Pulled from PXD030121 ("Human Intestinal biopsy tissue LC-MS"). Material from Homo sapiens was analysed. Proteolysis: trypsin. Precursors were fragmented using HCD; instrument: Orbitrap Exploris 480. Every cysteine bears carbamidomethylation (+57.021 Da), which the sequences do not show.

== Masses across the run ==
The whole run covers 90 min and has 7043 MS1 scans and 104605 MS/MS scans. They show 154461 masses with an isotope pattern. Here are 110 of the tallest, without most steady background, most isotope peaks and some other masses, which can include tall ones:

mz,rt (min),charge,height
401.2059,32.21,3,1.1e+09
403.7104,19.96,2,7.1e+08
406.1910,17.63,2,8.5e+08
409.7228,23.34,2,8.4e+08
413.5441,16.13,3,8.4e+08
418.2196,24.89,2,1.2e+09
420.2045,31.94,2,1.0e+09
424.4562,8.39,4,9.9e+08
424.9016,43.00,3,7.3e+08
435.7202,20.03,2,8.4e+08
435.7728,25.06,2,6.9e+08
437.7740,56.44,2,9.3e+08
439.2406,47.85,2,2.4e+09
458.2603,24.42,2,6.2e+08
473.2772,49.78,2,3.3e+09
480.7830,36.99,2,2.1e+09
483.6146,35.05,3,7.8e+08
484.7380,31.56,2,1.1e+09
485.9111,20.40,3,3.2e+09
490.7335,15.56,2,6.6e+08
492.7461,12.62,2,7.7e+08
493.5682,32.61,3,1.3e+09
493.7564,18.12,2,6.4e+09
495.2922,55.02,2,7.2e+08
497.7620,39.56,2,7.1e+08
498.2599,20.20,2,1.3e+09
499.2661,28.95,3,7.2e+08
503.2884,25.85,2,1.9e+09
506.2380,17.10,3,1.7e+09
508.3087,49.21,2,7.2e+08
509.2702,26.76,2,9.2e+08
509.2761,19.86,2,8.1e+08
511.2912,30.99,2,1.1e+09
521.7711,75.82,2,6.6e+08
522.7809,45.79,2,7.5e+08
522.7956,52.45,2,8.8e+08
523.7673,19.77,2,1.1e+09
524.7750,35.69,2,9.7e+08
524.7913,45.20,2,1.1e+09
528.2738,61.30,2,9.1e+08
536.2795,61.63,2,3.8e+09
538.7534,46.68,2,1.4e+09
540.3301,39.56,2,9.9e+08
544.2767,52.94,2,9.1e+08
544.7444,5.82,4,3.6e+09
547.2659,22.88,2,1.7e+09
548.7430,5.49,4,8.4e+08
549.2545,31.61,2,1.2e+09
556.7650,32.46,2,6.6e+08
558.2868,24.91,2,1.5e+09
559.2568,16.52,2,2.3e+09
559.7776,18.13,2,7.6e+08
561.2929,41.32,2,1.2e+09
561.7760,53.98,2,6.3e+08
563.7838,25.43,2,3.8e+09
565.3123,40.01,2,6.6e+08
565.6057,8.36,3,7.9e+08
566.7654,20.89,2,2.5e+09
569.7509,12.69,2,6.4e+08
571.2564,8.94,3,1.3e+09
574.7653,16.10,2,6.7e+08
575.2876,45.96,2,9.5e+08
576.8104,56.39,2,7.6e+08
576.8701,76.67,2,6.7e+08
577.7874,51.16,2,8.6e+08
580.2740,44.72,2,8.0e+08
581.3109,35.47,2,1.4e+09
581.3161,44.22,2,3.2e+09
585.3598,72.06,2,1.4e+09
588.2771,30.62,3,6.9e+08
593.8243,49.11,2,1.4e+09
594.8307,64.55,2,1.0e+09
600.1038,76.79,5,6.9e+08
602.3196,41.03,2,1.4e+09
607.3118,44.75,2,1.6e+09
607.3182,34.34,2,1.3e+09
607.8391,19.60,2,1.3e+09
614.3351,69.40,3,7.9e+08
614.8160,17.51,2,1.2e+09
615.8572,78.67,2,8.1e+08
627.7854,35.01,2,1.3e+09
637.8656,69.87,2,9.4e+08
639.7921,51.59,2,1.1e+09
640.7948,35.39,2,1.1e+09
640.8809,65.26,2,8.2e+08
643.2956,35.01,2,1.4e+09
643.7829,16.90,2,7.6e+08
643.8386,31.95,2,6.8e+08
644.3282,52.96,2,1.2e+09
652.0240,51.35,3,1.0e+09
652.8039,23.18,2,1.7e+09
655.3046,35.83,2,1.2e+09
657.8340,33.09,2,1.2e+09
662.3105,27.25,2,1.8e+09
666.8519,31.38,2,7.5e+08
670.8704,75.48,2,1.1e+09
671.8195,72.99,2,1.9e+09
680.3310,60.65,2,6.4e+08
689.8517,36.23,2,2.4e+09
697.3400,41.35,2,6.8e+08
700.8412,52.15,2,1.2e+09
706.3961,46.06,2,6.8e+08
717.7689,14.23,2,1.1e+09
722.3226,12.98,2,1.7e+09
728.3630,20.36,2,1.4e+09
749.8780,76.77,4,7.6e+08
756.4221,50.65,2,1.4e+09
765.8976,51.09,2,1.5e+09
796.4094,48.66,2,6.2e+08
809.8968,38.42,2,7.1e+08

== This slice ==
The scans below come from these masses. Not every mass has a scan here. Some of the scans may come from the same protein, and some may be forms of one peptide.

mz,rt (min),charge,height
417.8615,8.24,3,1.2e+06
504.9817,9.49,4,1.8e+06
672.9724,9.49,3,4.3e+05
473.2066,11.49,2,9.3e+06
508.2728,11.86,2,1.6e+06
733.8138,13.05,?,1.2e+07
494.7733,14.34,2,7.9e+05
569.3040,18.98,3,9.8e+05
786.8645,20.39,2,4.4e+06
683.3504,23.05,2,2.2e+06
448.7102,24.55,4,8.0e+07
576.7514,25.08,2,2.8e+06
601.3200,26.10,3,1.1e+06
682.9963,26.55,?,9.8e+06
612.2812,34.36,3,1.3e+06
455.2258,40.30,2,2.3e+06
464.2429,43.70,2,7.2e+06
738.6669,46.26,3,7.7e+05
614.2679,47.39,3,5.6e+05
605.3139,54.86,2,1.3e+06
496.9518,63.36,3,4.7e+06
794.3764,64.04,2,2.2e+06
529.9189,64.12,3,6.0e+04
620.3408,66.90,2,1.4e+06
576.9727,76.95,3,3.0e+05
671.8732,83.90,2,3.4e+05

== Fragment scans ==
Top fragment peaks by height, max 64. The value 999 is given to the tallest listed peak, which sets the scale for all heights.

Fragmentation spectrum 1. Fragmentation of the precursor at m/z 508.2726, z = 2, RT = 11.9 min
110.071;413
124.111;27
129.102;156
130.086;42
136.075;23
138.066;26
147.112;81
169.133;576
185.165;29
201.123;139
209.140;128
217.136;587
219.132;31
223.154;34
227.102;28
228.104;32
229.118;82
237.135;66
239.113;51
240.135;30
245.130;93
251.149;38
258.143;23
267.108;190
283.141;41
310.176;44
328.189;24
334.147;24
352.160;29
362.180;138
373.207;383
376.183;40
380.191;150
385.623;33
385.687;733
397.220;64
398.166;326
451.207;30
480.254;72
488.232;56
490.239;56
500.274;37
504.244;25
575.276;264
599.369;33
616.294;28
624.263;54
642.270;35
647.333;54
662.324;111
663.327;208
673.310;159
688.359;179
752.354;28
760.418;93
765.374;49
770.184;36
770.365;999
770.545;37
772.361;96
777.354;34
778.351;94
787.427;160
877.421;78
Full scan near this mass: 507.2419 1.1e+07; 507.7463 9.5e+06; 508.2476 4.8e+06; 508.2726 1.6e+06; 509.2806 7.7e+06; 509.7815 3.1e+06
Peak identities: 129.10: y1-H2O, 130.09: y1-NH3, 147.11: y1, 201.12: a2, 229.12: b2, 310.18: b3-H2O, 328.19: b3, 376.18: y3, 504.24: y4, 575.28: y5, 688.36: y6, 787.43: y7
Proposed peptide: EVVIAQNDK
Reliability: fairly high

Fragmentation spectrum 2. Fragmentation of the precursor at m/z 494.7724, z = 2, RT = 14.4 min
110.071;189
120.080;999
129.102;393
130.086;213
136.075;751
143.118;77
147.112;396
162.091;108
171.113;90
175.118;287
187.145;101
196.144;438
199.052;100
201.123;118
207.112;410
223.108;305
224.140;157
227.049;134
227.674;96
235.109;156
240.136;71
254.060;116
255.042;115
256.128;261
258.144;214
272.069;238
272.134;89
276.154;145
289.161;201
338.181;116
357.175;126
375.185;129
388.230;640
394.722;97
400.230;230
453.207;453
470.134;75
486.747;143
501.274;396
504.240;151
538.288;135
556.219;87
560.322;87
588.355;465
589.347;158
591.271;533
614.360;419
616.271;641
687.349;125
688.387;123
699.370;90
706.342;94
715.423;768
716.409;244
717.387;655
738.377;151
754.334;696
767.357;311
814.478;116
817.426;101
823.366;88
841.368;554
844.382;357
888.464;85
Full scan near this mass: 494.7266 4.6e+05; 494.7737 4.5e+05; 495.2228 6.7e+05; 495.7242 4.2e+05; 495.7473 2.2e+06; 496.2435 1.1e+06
Peak identities: 175.12: y1, 256.13: b3-H2O, 357.18: b4-H2O, 375.19: b4, 400.23: y3, 501.27: y4, 614.36: y5, 814.48: y7
Proposed peptide: SSVTITPQR
Reliability: fairly high

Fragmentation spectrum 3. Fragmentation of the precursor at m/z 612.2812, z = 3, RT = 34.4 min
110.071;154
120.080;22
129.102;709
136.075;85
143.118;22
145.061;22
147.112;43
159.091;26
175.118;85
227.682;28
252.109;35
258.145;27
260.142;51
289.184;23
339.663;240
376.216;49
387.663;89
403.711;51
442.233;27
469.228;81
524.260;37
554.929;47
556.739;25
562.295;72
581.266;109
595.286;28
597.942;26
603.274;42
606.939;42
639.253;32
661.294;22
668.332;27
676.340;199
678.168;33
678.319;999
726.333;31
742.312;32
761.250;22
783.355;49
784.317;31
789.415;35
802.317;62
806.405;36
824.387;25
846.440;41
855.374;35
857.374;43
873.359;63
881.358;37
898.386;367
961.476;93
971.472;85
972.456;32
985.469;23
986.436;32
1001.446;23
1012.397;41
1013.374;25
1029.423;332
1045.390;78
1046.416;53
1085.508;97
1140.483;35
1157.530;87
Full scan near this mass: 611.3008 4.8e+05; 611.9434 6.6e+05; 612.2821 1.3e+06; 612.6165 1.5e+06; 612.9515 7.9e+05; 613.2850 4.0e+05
Peak identities: 120.08: immonium F, 145.06: a1, 175.12: y1, 258.15: a2, 260.14: int MK, 339.66: y6++, 403.71: y7++, 442.23: b3, 469.23: y8++, 554.93: y14+++, 581.27: y5, 661.29: y6-NH3, 668.33: b5, 678.32: y6, 783.36: b6, 806.41: y7, 881.36: b7-NH3, 898.39: b7, 1012.40: b8-NH3, 1029.42: b8, 1140.48: b9-NH3, 1157.53: b9
Proposed peptide: [Carbamyl]-ELRPEDDMKPGSFDR
Reliability: medium

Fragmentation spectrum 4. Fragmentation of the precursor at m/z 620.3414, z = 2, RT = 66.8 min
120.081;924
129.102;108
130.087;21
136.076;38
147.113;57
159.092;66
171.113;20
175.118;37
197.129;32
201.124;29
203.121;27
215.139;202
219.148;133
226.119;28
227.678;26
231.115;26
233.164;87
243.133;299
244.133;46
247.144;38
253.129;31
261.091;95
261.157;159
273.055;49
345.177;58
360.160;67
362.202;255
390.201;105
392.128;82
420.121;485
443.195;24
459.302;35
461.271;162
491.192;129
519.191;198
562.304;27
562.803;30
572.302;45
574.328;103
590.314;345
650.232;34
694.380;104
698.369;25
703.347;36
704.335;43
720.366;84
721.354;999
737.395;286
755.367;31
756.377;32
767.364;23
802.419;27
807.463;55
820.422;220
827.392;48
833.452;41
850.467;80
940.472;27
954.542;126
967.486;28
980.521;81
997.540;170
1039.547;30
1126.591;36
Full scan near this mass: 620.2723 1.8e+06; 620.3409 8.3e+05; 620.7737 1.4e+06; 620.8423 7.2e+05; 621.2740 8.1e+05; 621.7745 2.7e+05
Peak identities: 120.08: immonium F, 136.08: immonium Y, 175.12: y1, 215.14: a2, 243.13: b2, 362.20: a3, 390.20: b3, 459.30: y3, 574.33: y4, 720.37: y5-NH3, 737.40: y5, 833.45: y6-NH3, 850.47: y6, 980.52: y7-NH3, 997.54: y7, 1126.59: y8
Proposed peptide: LEFLYDK[Carbamyl]LR
Reliability: fairly high

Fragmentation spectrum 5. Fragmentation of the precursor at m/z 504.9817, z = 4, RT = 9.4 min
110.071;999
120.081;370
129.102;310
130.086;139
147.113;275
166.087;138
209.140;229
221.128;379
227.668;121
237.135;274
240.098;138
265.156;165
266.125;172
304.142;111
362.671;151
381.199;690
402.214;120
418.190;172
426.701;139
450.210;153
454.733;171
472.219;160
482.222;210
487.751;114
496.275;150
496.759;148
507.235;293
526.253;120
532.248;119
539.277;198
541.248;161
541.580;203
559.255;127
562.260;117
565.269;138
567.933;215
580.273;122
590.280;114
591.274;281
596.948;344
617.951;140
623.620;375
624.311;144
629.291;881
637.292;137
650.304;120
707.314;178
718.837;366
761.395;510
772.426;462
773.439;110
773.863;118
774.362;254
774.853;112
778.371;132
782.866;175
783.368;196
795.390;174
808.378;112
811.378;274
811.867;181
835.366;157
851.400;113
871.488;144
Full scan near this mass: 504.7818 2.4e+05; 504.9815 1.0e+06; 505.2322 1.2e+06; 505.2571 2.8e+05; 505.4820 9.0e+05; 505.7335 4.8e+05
Peak identities: 110.07: immonium H, 120.08: immonium F, 166.09: y1, 265.16: y2, 402.21: y3, 450.21: int PSHQ, 507.24: int PSHQG, 526.25: y8++, 539.28: y4, 567.93: y14+++, 590.28: y9++, 596.95: y15+++, 617.95: b16+++, 629.29: y16+++, 650.30: y5-NH3, 718.84: y12++, 773.86: y13-H2O++, 774.36: y13-NH3++, 778.37: y6-NH3, 782.87: y13++, 783.37: y13++ 13C, 795.39: y6, 851.40: y14++
Proposed peptide: MPSHQGAEQQQQQHHVF
Reliability: high

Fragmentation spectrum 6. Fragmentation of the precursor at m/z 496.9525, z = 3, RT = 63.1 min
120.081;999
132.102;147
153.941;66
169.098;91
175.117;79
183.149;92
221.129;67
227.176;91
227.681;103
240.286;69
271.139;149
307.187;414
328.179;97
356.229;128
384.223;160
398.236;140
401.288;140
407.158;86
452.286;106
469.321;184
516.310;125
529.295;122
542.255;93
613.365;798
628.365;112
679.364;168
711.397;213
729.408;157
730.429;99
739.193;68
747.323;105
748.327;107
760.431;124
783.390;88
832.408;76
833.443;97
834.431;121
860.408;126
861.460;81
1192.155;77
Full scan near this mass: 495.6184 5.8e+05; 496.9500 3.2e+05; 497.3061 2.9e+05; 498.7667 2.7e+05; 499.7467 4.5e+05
Peak identities: 120.08: immonium F, 175.12: y1, 227.18: int II, 307.19: y5++, 401.29: y3, 516.31: y4, 529.30: b5, 613.37: y5, 628.37: b6, 711.40: b7-H2O, 729.41: b7, 760.43: y6
Proposed peptide: KELSAVTFPDIIR
Reliability: high

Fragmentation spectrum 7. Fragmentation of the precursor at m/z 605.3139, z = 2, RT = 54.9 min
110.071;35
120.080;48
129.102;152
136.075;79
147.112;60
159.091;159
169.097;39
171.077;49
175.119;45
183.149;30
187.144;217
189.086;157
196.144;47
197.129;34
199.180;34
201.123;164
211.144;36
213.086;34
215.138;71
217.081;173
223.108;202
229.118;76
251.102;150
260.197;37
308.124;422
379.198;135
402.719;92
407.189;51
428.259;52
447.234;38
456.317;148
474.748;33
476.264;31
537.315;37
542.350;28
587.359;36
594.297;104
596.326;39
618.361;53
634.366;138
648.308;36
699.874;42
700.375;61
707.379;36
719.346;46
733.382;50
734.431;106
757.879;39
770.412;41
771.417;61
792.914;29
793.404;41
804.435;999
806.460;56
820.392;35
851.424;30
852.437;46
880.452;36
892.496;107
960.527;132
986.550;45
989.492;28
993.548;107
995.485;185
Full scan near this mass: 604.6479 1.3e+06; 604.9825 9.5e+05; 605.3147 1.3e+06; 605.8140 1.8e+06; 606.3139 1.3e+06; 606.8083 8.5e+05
Peak identities: 120.08: immonium F, 129.10: y1-H2O, 147.11: y1, 189.09: a2, 217.08: b2, 260.20: y2, 456.32: y4, 587.36: y5, 734.43: y6, 892.50: y8, 993.55: y9
Proposed peptide: SETSAFMPVLK
Reliability: high

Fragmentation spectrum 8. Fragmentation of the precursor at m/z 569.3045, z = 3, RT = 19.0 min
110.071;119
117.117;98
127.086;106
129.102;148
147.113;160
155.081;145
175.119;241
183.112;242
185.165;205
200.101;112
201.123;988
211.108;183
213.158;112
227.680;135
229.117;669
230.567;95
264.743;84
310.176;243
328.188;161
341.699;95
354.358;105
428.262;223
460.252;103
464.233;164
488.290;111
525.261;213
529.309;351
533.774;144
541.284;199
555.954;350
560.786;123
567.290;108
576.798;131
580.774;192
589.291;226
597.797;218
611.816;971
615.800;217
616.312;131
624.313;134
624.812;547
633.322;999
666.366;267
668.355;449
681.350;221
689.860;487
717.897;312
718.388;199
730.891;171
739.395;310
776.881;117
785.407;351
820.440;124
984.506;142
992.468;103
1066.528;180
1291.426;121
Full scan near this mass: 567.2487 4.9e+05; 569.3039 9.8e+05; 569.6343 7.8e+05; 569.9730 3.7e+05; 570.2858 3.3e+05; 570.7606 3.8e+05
Against scan 1, this peptide measures about 690.36 Da heavier. Recurring here: scan 1's b2 and b3. Shifted by that mass: that scan's y3 to 1066.53 (y9 here).
Peak identities: 110.07: immonium H, 127.09: int GP-CO, 155.08: int GP, 175.12: y1, 185.17: int VI-CO, 200.10: int AQ, 201.12: a2, 211.11: b2-H2O, 213.16: int VI, 229.12: b2, 310.18: b3-H2O, 328.19: b3, 428.26: y4, 525.26: y9-NH3++, 529.31: y5, 533.77: y9++, 589.29: b10++, 597.80: y10++, 624.31: y11-H2O++, 624.81: y11-NH3++, 633.32: y11++, 666.37: y6, 681.35: y12-NH3++, 689.86: y12++, 730.89: y13-NH3++, 739.40: y13++, 820.44: y7-NH3, 1066.53: y9
Proposed peptide: EVVIAQNDK[Carbamyl]HTGPVR
Reliability: fairly high

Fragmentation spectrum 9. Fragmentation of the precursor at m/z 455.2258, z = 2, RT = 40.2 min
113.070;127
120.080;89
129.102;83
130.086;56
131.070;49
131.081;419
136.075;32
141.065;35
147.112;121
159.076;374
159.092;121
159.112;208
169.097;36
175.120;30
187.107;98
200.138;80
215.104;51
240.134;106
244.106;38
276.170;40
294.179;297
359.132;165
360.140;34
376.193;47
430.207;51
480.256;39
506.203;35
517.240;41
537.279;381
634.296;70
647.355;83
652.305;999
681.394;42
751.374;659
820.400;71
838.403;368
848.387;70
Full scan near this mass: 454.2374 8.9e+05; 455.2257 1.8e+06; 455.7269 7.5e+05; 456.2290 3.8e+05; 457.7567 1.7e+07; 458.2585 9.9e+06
Peak identities: 120.08: immonium F, 129.10: y1-H2O, 130.09: y1-NH3, 131.08: a2, 141.07: b2-H2O, 147.11: y1, 159.08: b2, 159.09: immonium W, 159.11: int SV-CO, 169.10: int SV-H2O, 187.11: int SV, 215.10: int VD, 240.13: b3-H2O, 244.11: int GW, 276.17: y2-H2O, 294.18: y2, 359.13: int DGW, 376.19: y6++, 480.26: y3, 506.20: int DGWF, 537.28: y4, 634.30: y5-H2O, 652.31: y5, 751.37: y6, 820.40: y7-H2O, 838.40: y7
Proposed peptide: ASVDGWFK
Reliability: high

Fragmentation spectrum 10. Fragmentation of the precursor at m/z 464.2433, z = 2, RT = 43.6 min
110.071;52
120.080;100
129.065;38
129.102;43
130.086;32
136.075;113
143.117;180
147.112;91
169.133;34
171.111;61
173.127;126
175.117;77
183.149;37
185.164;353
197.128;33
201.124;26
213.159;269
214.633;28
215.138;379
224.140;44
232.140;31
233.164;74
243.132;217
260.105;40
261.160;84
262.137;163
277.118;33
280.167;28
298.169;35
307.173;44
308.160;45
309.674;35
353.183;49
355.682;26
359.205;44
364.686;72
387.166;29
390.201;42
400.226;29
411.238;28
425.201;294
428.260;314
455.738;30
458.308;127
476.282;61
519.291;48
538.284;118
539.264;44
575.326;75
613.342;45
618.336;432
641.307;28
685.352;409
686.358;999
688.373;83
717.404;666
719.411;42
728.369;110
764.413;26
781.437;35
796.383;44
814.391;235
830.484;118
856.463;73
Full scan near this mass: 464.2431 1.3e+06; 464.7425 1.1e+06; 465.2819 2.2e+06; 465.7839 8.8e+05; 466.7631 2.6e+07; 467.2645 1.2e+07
Against scan 4, this peptide measures about 312.20 Da lighter. Recurring here: scan 4's b2 and b3. Moved by the same mass: that scan's y3 to 147.11 (y1 here), y4 to 262.14 (y2 here), y5 to 425.20 (y3 here), y6 to 538.28 (y4 here), y7 to 685.35 (y5 here).
Peak identities: 120.08: immonium F, 129.10: y1-H2O, 130.09: y1-NH3, 136.08: immonium Y, 147.11: y1, 215.14: a2, 243.13: b2, 262.14: y2, 390.20: b3, 425.20: y3, 538.28: y4, 685.35: y5, 796.38: y6-H2O, 814.39: y6
Proposed peptide: LEFLYDK
Reliability: high

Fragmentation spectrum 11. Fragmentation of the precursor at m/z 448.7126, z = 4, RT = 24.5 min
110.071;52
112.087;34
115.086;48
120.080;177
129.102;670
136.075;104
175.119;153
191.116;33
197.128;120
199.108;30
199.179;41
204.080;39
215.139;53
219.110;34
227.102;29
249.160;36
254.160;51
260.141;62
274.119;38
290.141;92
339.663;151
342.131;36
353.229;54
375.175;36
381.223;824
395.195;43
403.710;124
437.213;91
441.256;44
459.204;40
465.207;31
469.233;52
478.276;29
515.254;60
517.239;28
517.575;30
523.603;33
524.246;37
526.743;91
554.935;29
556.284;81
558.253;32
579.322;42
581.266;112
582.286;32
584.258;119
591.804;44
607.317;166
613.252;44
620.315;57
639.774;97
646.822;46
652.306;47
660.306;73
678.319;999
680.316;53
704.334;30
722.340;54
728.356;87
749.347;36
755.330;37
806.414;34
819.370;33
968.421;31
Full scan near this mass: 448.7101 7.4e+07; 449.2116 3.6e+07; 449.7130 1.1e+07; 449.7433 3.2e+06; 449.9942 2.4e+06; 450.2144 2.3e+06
Peak identities: 112.09: immonium R-NH3, 120.08: immonium F, 175.12: y1, 191.12: b3-H2O++, 199.11: int PE-CO, 215.14: a2, 219.11: y3++, 227.10: int PE, 254.16: int RP, 260.14: int MK, 290.14: y2, 339.66: y6++, 342.13: int PED, 381.22: b3-H2O, 395.20: y7-NH3++, 403.71: y7++, 437.21: y3, 465.21: y12+++, 469.23: y8++, 478.28: b4-H2O, 517.24: y13+++, 517.58: y13+++ 13C, 524.25: y4, 526.74: y9++, 554.94: y14+++, 581.27: y5, 584.26: y10++, 607.32: b5-H2O, 639.77: y11-H2O++, 660.31: y6-H2O, 678.32: y6, 722.34: b6-H2O, 806.41: y7, 968.42: b8-H2O
Proposed peptide: ELRPEDDMKPGSFDR
Reliability: high

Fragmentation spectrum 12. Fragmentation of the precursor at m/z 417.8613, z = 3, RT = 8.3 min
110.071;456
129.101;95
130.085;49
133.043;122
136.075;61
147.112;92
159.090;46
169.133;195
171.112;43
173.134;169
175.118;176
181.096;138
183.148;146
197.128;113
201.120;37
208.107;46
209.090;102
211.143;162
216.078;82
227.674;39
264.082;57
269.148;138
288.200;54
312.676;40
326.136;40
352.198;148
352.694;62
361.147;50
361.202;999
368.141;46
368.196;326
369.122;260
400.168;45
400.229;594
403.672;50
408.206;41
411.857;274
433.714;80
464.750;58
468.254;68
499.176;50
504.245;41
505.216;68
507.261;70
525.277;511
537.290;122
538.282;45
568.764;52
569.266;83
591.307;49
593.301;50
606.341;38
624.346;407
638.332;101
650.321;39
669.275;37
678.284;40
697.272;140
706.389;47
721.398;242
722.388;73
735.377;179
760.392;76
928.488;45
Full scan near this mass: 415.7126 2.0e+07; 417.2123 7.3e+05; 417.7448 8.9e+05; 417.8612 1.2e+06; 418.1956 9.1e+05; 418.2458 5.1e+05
Peak identities: 110.07: immonium H, 133.04: immonium C(cam), 175.12: y1, 208.11: b2-H2O, 209.09: b2-NH3, 269.15: y4++, 368.14: b3-H2O, 368.20: y6++, 369.12: b3-NH3, 400.23: y3, 411.86: p-H2O+++, 433.71: y7++, 499.18: b4-H2O, 505.22: y8-NH3++, 537.29: y4, 638.33: y5, 697.27: b6-H2O, 735.38: y6
Proposed peptide: QPCMPTHPQR
Reliability: high

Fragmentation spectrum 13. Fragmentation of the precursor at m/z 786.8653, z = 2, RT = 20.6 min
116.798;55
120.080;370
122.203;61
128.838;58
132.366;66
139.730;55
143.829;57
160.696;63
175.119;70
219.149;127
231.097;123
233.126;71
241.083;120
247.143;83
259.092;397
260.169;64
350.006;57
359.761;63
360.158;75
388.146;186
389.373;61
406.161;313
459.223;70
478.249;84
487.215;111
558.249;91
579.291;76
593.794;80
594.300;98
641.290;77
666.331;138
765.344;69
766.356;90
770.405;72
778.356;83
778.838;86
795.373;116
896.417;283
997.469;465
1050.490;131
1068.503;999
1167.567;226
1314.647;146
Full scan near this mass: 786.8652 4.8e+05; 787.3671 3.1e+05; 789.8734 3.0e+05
Peak identities: 120.08: immonium F, 219.15: int FV-CO, 231.10: a2, 241.08: b2-H2O, 247.14: int FV, 259.09: b2, 388.15: b3-H2O, 406.16: b3, 478.25: y4, 487.22: b4-H2O, 558.25: b5-H2O, 579.29: y5, 666.33: y6, 778.36: b7, 795.37: y7, 896.42: y8, 997.47: y9, 1050.49: y10-H2O, 1068.50: y10, 1167.57: y11, 1314.65: y12
Proposed peptide: EEFVATTESTTETK
Reliability: high

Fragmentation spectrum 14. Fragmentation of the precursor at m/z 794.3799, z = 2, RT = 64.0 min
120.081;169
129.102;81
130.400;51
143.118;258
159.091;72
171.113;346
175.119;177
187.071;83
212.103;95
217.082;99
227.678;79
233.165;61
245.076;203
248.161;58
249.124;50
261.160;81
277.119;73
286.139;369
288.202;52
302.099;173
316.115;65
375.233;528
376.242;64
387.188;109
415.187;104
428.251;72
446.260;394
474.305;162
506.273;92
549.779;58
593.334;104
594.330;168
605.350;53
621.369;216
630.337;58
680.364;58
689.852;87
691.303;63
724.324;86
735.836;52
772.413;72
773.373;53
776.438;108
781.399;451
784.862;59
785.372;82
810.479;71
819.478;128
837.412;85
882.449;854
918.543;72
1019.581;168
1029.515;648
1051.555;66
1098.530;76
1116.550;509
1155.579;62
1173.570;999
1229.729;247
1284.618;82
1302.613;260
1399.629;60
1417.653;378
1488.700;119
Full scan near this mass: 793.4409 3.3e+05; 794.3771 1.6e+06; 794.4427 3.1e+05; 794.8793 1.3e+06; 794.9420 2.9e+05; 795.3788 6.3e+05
Peak identities: 120.08: immonium F, 143.12: a2, 171.11: b2, 175.12: y1, 187.07: int AD, 217.08: int DE-CO, 245.08: int DE, 249.12: int FT, 286.14: b3, 288.20: y2, 302.10: int DEG, 316.12: int ADE, 375.23: y3, 387.19: a4, 415.19: b4, 474.31: y4, 549.78: y9-H2O++, 621.37: y5, 735.84: y13-H2O++, 781.40: y6, 785.37: p-H2O++, 882.45: y7, 1029.52: y8, 1098.53: y9-H2O, 1116.55: y9, 1173.57: y10, 1284.62: y11-H2O, 1302.61: y11, 1399.63: y12-H2O, 1417.65: y12
Proposed peptide: VADEGSFTCFVSIR
Reliability: high

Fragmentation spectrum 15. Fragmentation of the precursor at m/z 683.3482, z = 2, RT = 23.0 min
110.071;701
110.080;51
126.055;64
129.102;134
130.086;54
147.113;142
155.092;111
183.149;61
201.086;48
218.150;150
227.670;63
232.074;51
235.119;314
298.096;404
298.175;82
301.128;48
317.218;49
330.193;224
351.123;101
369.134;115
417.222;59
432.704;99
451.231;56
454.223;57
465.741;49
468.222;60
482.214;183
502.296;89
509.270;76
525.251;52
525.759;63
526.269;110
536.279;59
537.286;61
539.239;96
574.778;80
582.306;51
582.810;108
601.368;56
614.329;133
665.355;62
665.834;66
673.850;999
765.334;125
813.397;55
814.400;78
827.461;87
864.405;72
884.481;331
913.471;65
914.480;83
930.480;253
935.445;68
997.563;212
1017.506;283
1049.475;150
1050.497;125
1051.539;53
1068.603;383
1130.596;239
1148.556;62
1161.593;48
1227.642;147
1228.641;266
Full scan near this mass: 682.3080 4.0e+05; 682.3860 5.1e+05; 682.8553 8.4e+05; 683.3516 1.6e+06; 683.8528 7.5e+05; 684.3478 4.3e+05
Peak identities: 110.07: immonium H, 129.10: y1-H2O, 130.09: y1-NH3, 147.11: y1, 218.15: y2, 232.07: int CA, 298.10: b2, 317.22: y3, 351.12: b3-H2O, 369.13: b3, 432.70: b8++, 454.22: a4, 468.22: b9++, 482.21: b4, 502.30: y5, 525.25: b10++, 539.24: b5, 574.78: b11++, 601.37: y6, 765.33: b7, 827.46: y8, 864.41: b8, 884.48: y9, 935.45: b9, 997.56: y10, 1049.48: b10, 1068.60: y11, 1148.56: b11, 1228.64: y12
Proposed peptide: HCALGPEVANVAK
Reliability: high

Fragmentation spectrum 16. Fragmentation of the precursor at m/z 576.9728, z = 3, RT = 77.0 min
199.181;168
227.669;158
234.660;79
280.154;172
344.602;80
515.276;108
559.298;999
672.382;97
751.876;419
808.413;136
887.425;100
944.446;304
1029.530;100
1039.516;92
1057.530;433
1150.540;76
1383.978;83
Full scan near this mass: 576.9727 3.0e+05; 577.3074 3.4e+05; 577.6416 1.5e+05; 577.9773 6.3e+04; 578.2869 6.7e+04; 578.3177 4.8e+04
Peak identities: 199.18: a2, 280.15: y4++, 559.30: y4, 672.38: y5, 751.88: y14++, 808.41: y15++, 887.43: b9, 944.45: b10, 1029.53: a11, 1039.52: b11-H2O, 1057.53: b11
Proposed peptide: LLGPNASPDGLIPWTR, carrying a sodium ion in place of a proton (+21.982 Da) at an undetermined site
Reliability: low

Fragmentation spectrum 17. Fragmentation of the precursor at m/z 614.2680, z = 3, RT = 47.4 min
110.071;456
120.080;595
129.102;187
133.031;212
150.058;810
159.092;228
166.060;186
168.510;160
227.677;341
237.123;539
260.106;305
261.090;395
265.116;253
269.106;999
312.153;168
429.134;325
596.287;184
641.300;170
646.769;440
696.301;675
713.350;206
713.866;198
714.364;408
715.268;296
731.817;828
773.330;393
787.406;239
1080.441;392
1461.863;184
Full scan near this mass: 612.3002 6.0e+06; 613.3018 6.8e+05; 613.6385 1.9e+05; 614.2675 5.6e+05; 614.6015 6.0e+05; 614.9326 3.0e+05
Peak identities: 110.07: immonium H, 150.06: y1, 159.09: immonium W, 260.11: y2-H2O, 261.09: y2-NH3, 269.11: b2, 312.15: int PDV, 429.13: b3, 646.77: b11++, 696.30: b12++, 731.82: b13++, 773.33: b14-H2O++, 1080.44: b9
Proposed peptide: MHCSGLAWHPDVATQM
Reliability: fairly high

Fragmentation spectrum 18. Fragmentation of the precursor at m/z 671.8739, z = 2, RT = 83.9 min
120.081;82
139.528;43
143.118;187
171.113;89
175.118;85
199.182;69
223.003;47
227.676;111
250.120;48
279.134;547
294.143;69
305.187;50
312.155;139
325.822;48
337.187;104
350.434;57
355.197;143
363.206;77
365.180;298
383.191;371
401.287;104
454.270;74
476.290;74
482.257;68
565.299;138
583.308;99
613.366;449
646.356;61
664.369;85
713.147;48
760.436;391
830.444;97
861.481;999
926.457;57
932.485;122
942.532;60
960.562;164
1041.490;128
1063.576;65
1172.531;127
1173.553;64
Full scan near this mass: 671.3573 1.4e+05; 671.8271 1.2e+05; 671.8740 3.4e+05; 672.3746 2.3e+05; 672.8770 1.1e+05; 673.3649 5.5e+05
Relative to scan 6, the neutral mass is about 146.10 Da lighter. The peaks in common include that scan's y1, y3, y5 and y6. Moved by the same mass: scan 6's b5 to 383.19 (b4 here), b6 to 482.26 (b5 here), b7 to 583.31 (b6 here).
Peak identities: 120.08: immonium F, 143.12: int AV-CO, 171.11: int AV, 175.12: y1, 294.14: b3-H2O, 312.16: b3, 355.20: a4, 365.18: b4-H2O, 383.19: b4, 401.29: y3, 482.26: b5, 565.30: b6-H2O, 583.31: b6, 613.37: y5, 760.44: y6, 861.48: y7, 942.53: y8-H2O
Proposed peptide: [Glu->pyro-Glu]-ELSAVTFPDIIR
Reliability: medium

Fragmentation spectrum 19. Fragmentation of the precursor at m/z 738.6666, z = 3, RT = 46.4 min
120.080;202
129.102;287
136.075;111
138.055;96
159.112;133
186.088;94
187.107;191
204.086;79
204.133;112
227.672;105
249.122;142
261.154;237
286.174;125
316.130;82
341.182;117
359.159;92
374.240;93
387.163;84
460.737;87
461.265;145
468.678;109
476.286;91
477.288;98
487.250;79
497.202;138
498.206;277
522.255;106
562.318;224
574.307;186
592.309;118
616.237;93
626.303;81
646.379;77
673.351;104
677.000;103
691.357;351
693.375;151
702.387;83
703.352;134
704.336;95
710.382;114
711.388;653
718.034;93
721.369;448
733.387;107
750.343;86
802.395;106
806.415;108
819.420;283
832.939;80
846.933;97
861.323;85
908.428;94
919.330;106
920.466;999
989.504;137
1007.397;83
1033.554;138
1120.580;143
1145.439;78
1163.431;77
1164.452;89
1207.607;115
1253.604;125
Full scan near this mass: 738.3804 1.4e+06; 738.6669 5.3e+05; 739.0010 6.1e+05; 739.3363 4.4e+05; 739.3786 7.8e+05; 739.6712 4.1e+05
Peak identities: 120.08: immonium F, 129.10: y1-H2O, 186.09: int AN, 187.11: y2-NH3, 204.13: y2, 249.12: a2, 261.15: y3, 316.13: b3-H2O, 374.24: y4, 387.16: b4-H2O, 460.74: y9++, 461.27: y5, 562.32: y6, 616.24: b6-H2O, 673.35: y7-H2O, 691.36: y7, 802.40: y8-NH3, 819.42: y8, 861.32: b8-H2O, 919.33: b9-NH3, 920.47: y9, 1007.40: b10, 1033.55: y10, 1120.58: y11, 1163.43: b12-H2O, 1207.61: y12
Proposed peptide: EFGANDNMGASSITQETSLGGK
Reliability: high

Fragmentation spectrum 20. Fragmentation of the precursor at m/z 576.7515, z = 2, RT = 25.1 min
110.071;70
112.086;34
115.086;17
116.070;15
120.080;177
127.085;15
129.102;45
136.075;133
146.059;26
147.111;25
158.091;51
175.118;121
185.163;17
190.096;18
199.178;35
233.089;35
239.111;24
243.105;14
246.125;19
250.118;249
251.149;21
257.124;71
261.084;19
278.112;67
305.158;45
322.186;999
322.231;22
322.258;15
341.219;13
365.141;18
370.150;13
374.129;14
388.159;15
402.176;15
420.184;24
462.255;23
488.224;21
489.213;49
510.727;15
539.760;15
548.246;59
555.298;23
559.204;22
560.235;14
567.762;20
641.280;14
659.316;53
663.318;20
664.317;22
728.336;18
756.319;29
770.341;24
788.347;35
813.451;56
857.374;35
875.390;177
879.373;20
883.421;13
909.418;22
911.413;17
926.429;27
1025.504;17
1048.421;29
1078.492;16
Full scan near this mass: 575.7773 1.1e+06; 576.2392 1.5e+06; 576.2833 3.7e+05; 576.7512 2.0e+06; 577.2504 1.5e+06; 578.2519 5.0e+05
Peak identities: 110.07: immonium H, 136.08: immonium Y, 239.11: y2-H2O, 250.12: a2, 257.12: y2, 261.08: b2-NH3, 278.11: b2, 365.14: b3, 370.15: y3-H2O, 388.16: y3, 489.21: y4, 510.73: y9-H2O++, 659.32: y6, 770.34: y7-H2O, 788.35: y7, 857.37: y8-H2O, 875.39: y8
Proposed peptide: NYSEGLTMHT
Reliability: high

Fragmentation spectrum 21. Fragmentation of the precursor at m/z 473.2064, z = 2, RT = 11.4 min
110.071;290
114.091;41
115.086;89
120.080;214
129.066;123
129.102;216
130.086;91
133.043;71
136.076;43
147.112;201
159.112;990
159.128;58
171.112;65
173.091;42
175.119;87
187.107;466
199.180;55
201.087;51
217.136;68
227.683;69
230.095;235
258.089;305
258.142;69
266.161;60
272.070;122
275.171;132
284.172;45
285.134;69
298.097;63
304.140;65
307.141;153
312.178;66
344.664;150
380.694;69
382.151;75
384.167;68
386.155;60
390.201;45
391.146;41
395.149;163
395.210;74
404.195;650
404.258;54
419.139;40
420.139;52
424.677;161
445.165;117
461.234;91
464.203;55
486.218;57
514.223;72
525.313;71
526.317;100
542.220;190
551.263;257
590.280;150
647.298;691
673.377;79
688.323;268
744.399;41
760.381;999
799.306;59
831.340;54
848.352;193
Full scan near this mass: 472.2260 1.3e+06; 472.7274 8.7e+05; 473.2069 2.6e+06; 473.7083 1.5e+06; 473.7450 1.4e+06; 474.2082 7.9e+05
Peak identities: 110.07: immonium H, 120.08: immonium F, 129.10: y1-H2O, 130.09: y1-NH3, 133.04: immonium C(cam), 147.11: y1, 230.10: a2, 258.09: b2, 307.14: y2, 344.66: y5++, 391.15: b6-H2O++, 395.15: b3, 404.20: y3, 424.68: y6++, 445.17: int CHF, 464.20: p-H2O++, 514.22: a4, 542.22: b4, 551.26: y4, 688.32: y5, 799.31: b6, 848.35: y6
Proposed peptide: PCHFPCK
Reliability: high

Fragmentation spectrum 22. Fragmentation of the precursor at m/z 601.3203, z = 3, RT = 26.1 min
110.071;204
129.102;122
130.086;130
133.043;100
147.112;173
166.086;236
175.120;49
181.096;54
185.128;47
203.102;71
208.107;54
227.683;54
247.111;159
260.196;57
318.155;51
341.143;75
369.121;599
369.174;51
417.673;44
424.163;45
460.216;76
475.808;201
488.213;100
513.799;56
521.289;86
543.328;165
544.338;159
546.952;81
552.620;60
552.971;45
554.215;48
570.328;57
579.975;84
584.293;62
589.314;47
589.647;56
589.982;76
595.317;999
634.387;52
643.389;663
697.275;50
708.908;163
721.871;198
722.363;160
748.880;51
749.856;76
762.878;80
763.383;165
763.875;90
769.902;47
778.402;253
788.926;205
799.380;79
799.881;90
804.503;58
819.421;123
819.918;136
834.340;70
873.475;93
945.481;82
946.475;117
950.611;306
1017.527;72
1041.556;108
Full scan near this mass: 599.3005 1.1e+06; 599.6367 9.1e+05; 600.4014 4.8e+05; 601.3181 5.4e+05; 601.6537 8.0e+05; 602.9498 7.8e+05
Against scan 12, this peptide measures about 550.38 Da heavier. Moved by the same mass, divided by the ion's charge: scan 12's y3 to 950.61 (y8 here), y4++ to 544.34 (y9++ here), y6++ to 643.39 (y11++ here), y7++ to 708.91 (y12++ here).
Peak identities: 110.07: immonium H, 129.10: y1-H2O, 130.09: y1-NH3, 133.04: immonium C(cam), 147.11: y1, 208.11: b2-H2O, 260.20: y2, 369.12: b3-NH3, 417.67: b7-H2O++, 475.81: y8++, 544.34: y9++, 595.32: p-H2O+++, 634.39: y11-H2O++, 643.39: y11++, 697.28: b6-H2O, 708.91: y12++, 762.88: b13-H2O++, 788.93: y13++, 819.42: b14-H2O++, 819.92: b14-NH3++, 834.34: b7-H2O, 950.61: y8
Proposed peptide: QPCMPTHPQRPLVLK
Reliability: high

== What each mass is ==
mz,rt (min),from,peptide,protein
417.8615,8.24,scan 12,QPCMPTHPQR,STAT1 (or a close relative)
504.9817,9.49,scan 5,MPSHQGAEQQQQQHHVF,SEC31A
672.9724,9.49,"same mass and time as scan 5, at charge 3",MPSHQGAEQQQQQHHVF,SEC31A
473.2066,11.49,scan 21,PCHFPCK,PIGR
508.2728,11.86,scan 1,EVVIAQNDK,SEC31A
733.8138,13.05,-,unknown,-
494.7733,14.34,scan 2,SSVTITPQR,CD276
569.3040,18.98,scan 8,EVVIAQNDK[Carbamyl]HTGPVR,SEC31A
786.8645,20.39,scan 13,EEFVATTESTTETK,PIGR
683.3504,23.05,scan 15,HCALGPEVANVAK,PIGR
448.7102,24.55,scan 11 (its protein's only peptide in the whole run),ELRPEDDMKPGSFDR,GAL (rests on one peptide)
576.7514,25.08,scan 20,NYSEGLTMHT,SEC31A
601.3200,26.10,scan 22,QPCMPTHPQRPLVLK,STAT1 (or a close relative)
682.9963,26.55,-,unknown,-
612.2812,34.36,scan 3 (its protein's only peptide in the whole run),[Carbamyl]-ELRPEDDMKPGSFDR (uncertain),"GAL, if the peptide is right (rests on one peptide)"
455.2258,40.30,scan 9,ASVDGWFK,PRKCB
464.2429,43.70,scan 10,LEFLYDK,SEC31A
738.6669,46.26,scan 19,EFGANDNMGASSITQETSLGGK,PIGR
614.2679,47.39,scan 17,MHCSGLAWHPDVATQM,SEC31A
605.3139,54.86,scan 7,SETSAFMPVLK,SEC31A
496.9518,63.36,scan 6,KELSAVTFPDIIR,STAT1
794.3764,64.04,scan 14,VADEGSFTCFVSIR,CD276
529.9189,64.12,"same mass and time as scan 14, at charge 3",VADEGSFTCFVSIR,CD276
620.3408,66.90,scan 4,LEFLYDK[Carbamyl]LR,SEC31A
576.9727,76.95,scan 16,"LLGPNASPDGLIPWTR, carrying a sodium ion in place of a proton (+21.982 Da) at an undetermined site (only a guess)","STAT1, if the peptide is right"
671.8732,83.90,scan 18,[Glu->pyro-Glu]-ELSAVTFPDIIR (uncertain),"STAT1, if the peptide is right"

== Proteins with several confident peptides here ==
- Scans 1, 4, 5, 7, 8, 10, 17 and 20: 8 peptides of Protein transport protein Sec31A (SEC31A, O94979). These scans cover residues 112-126, 214-229, 412-428, 1150-1158, 1181-1190 and 1199-1209 of its 1220 residues.
- Scans 2 and 14: 2 peptides of CD276 antigen (CD276, Q5ZPR3). These scans cover residues 114-127 and 233-241 of its 534 residues.
- Scans 6, 12 and 22: 3 peptides of Signal transducer and activator of transcription 1-alpha/beta (STAT1, P42224). These scans cover residues 322-336 and 637-649 of its 750 residues. 2 of the peptides could also come from a close relative. Scans 16 and 18 may belong here too.
- Scans 13, 15, 19 and 21: 4 peptides of Polymeric immunoglobulin receptor (PIGR, P01833). These scans cover residues 256-268, 481-487 and 691-726 of its 764 residues.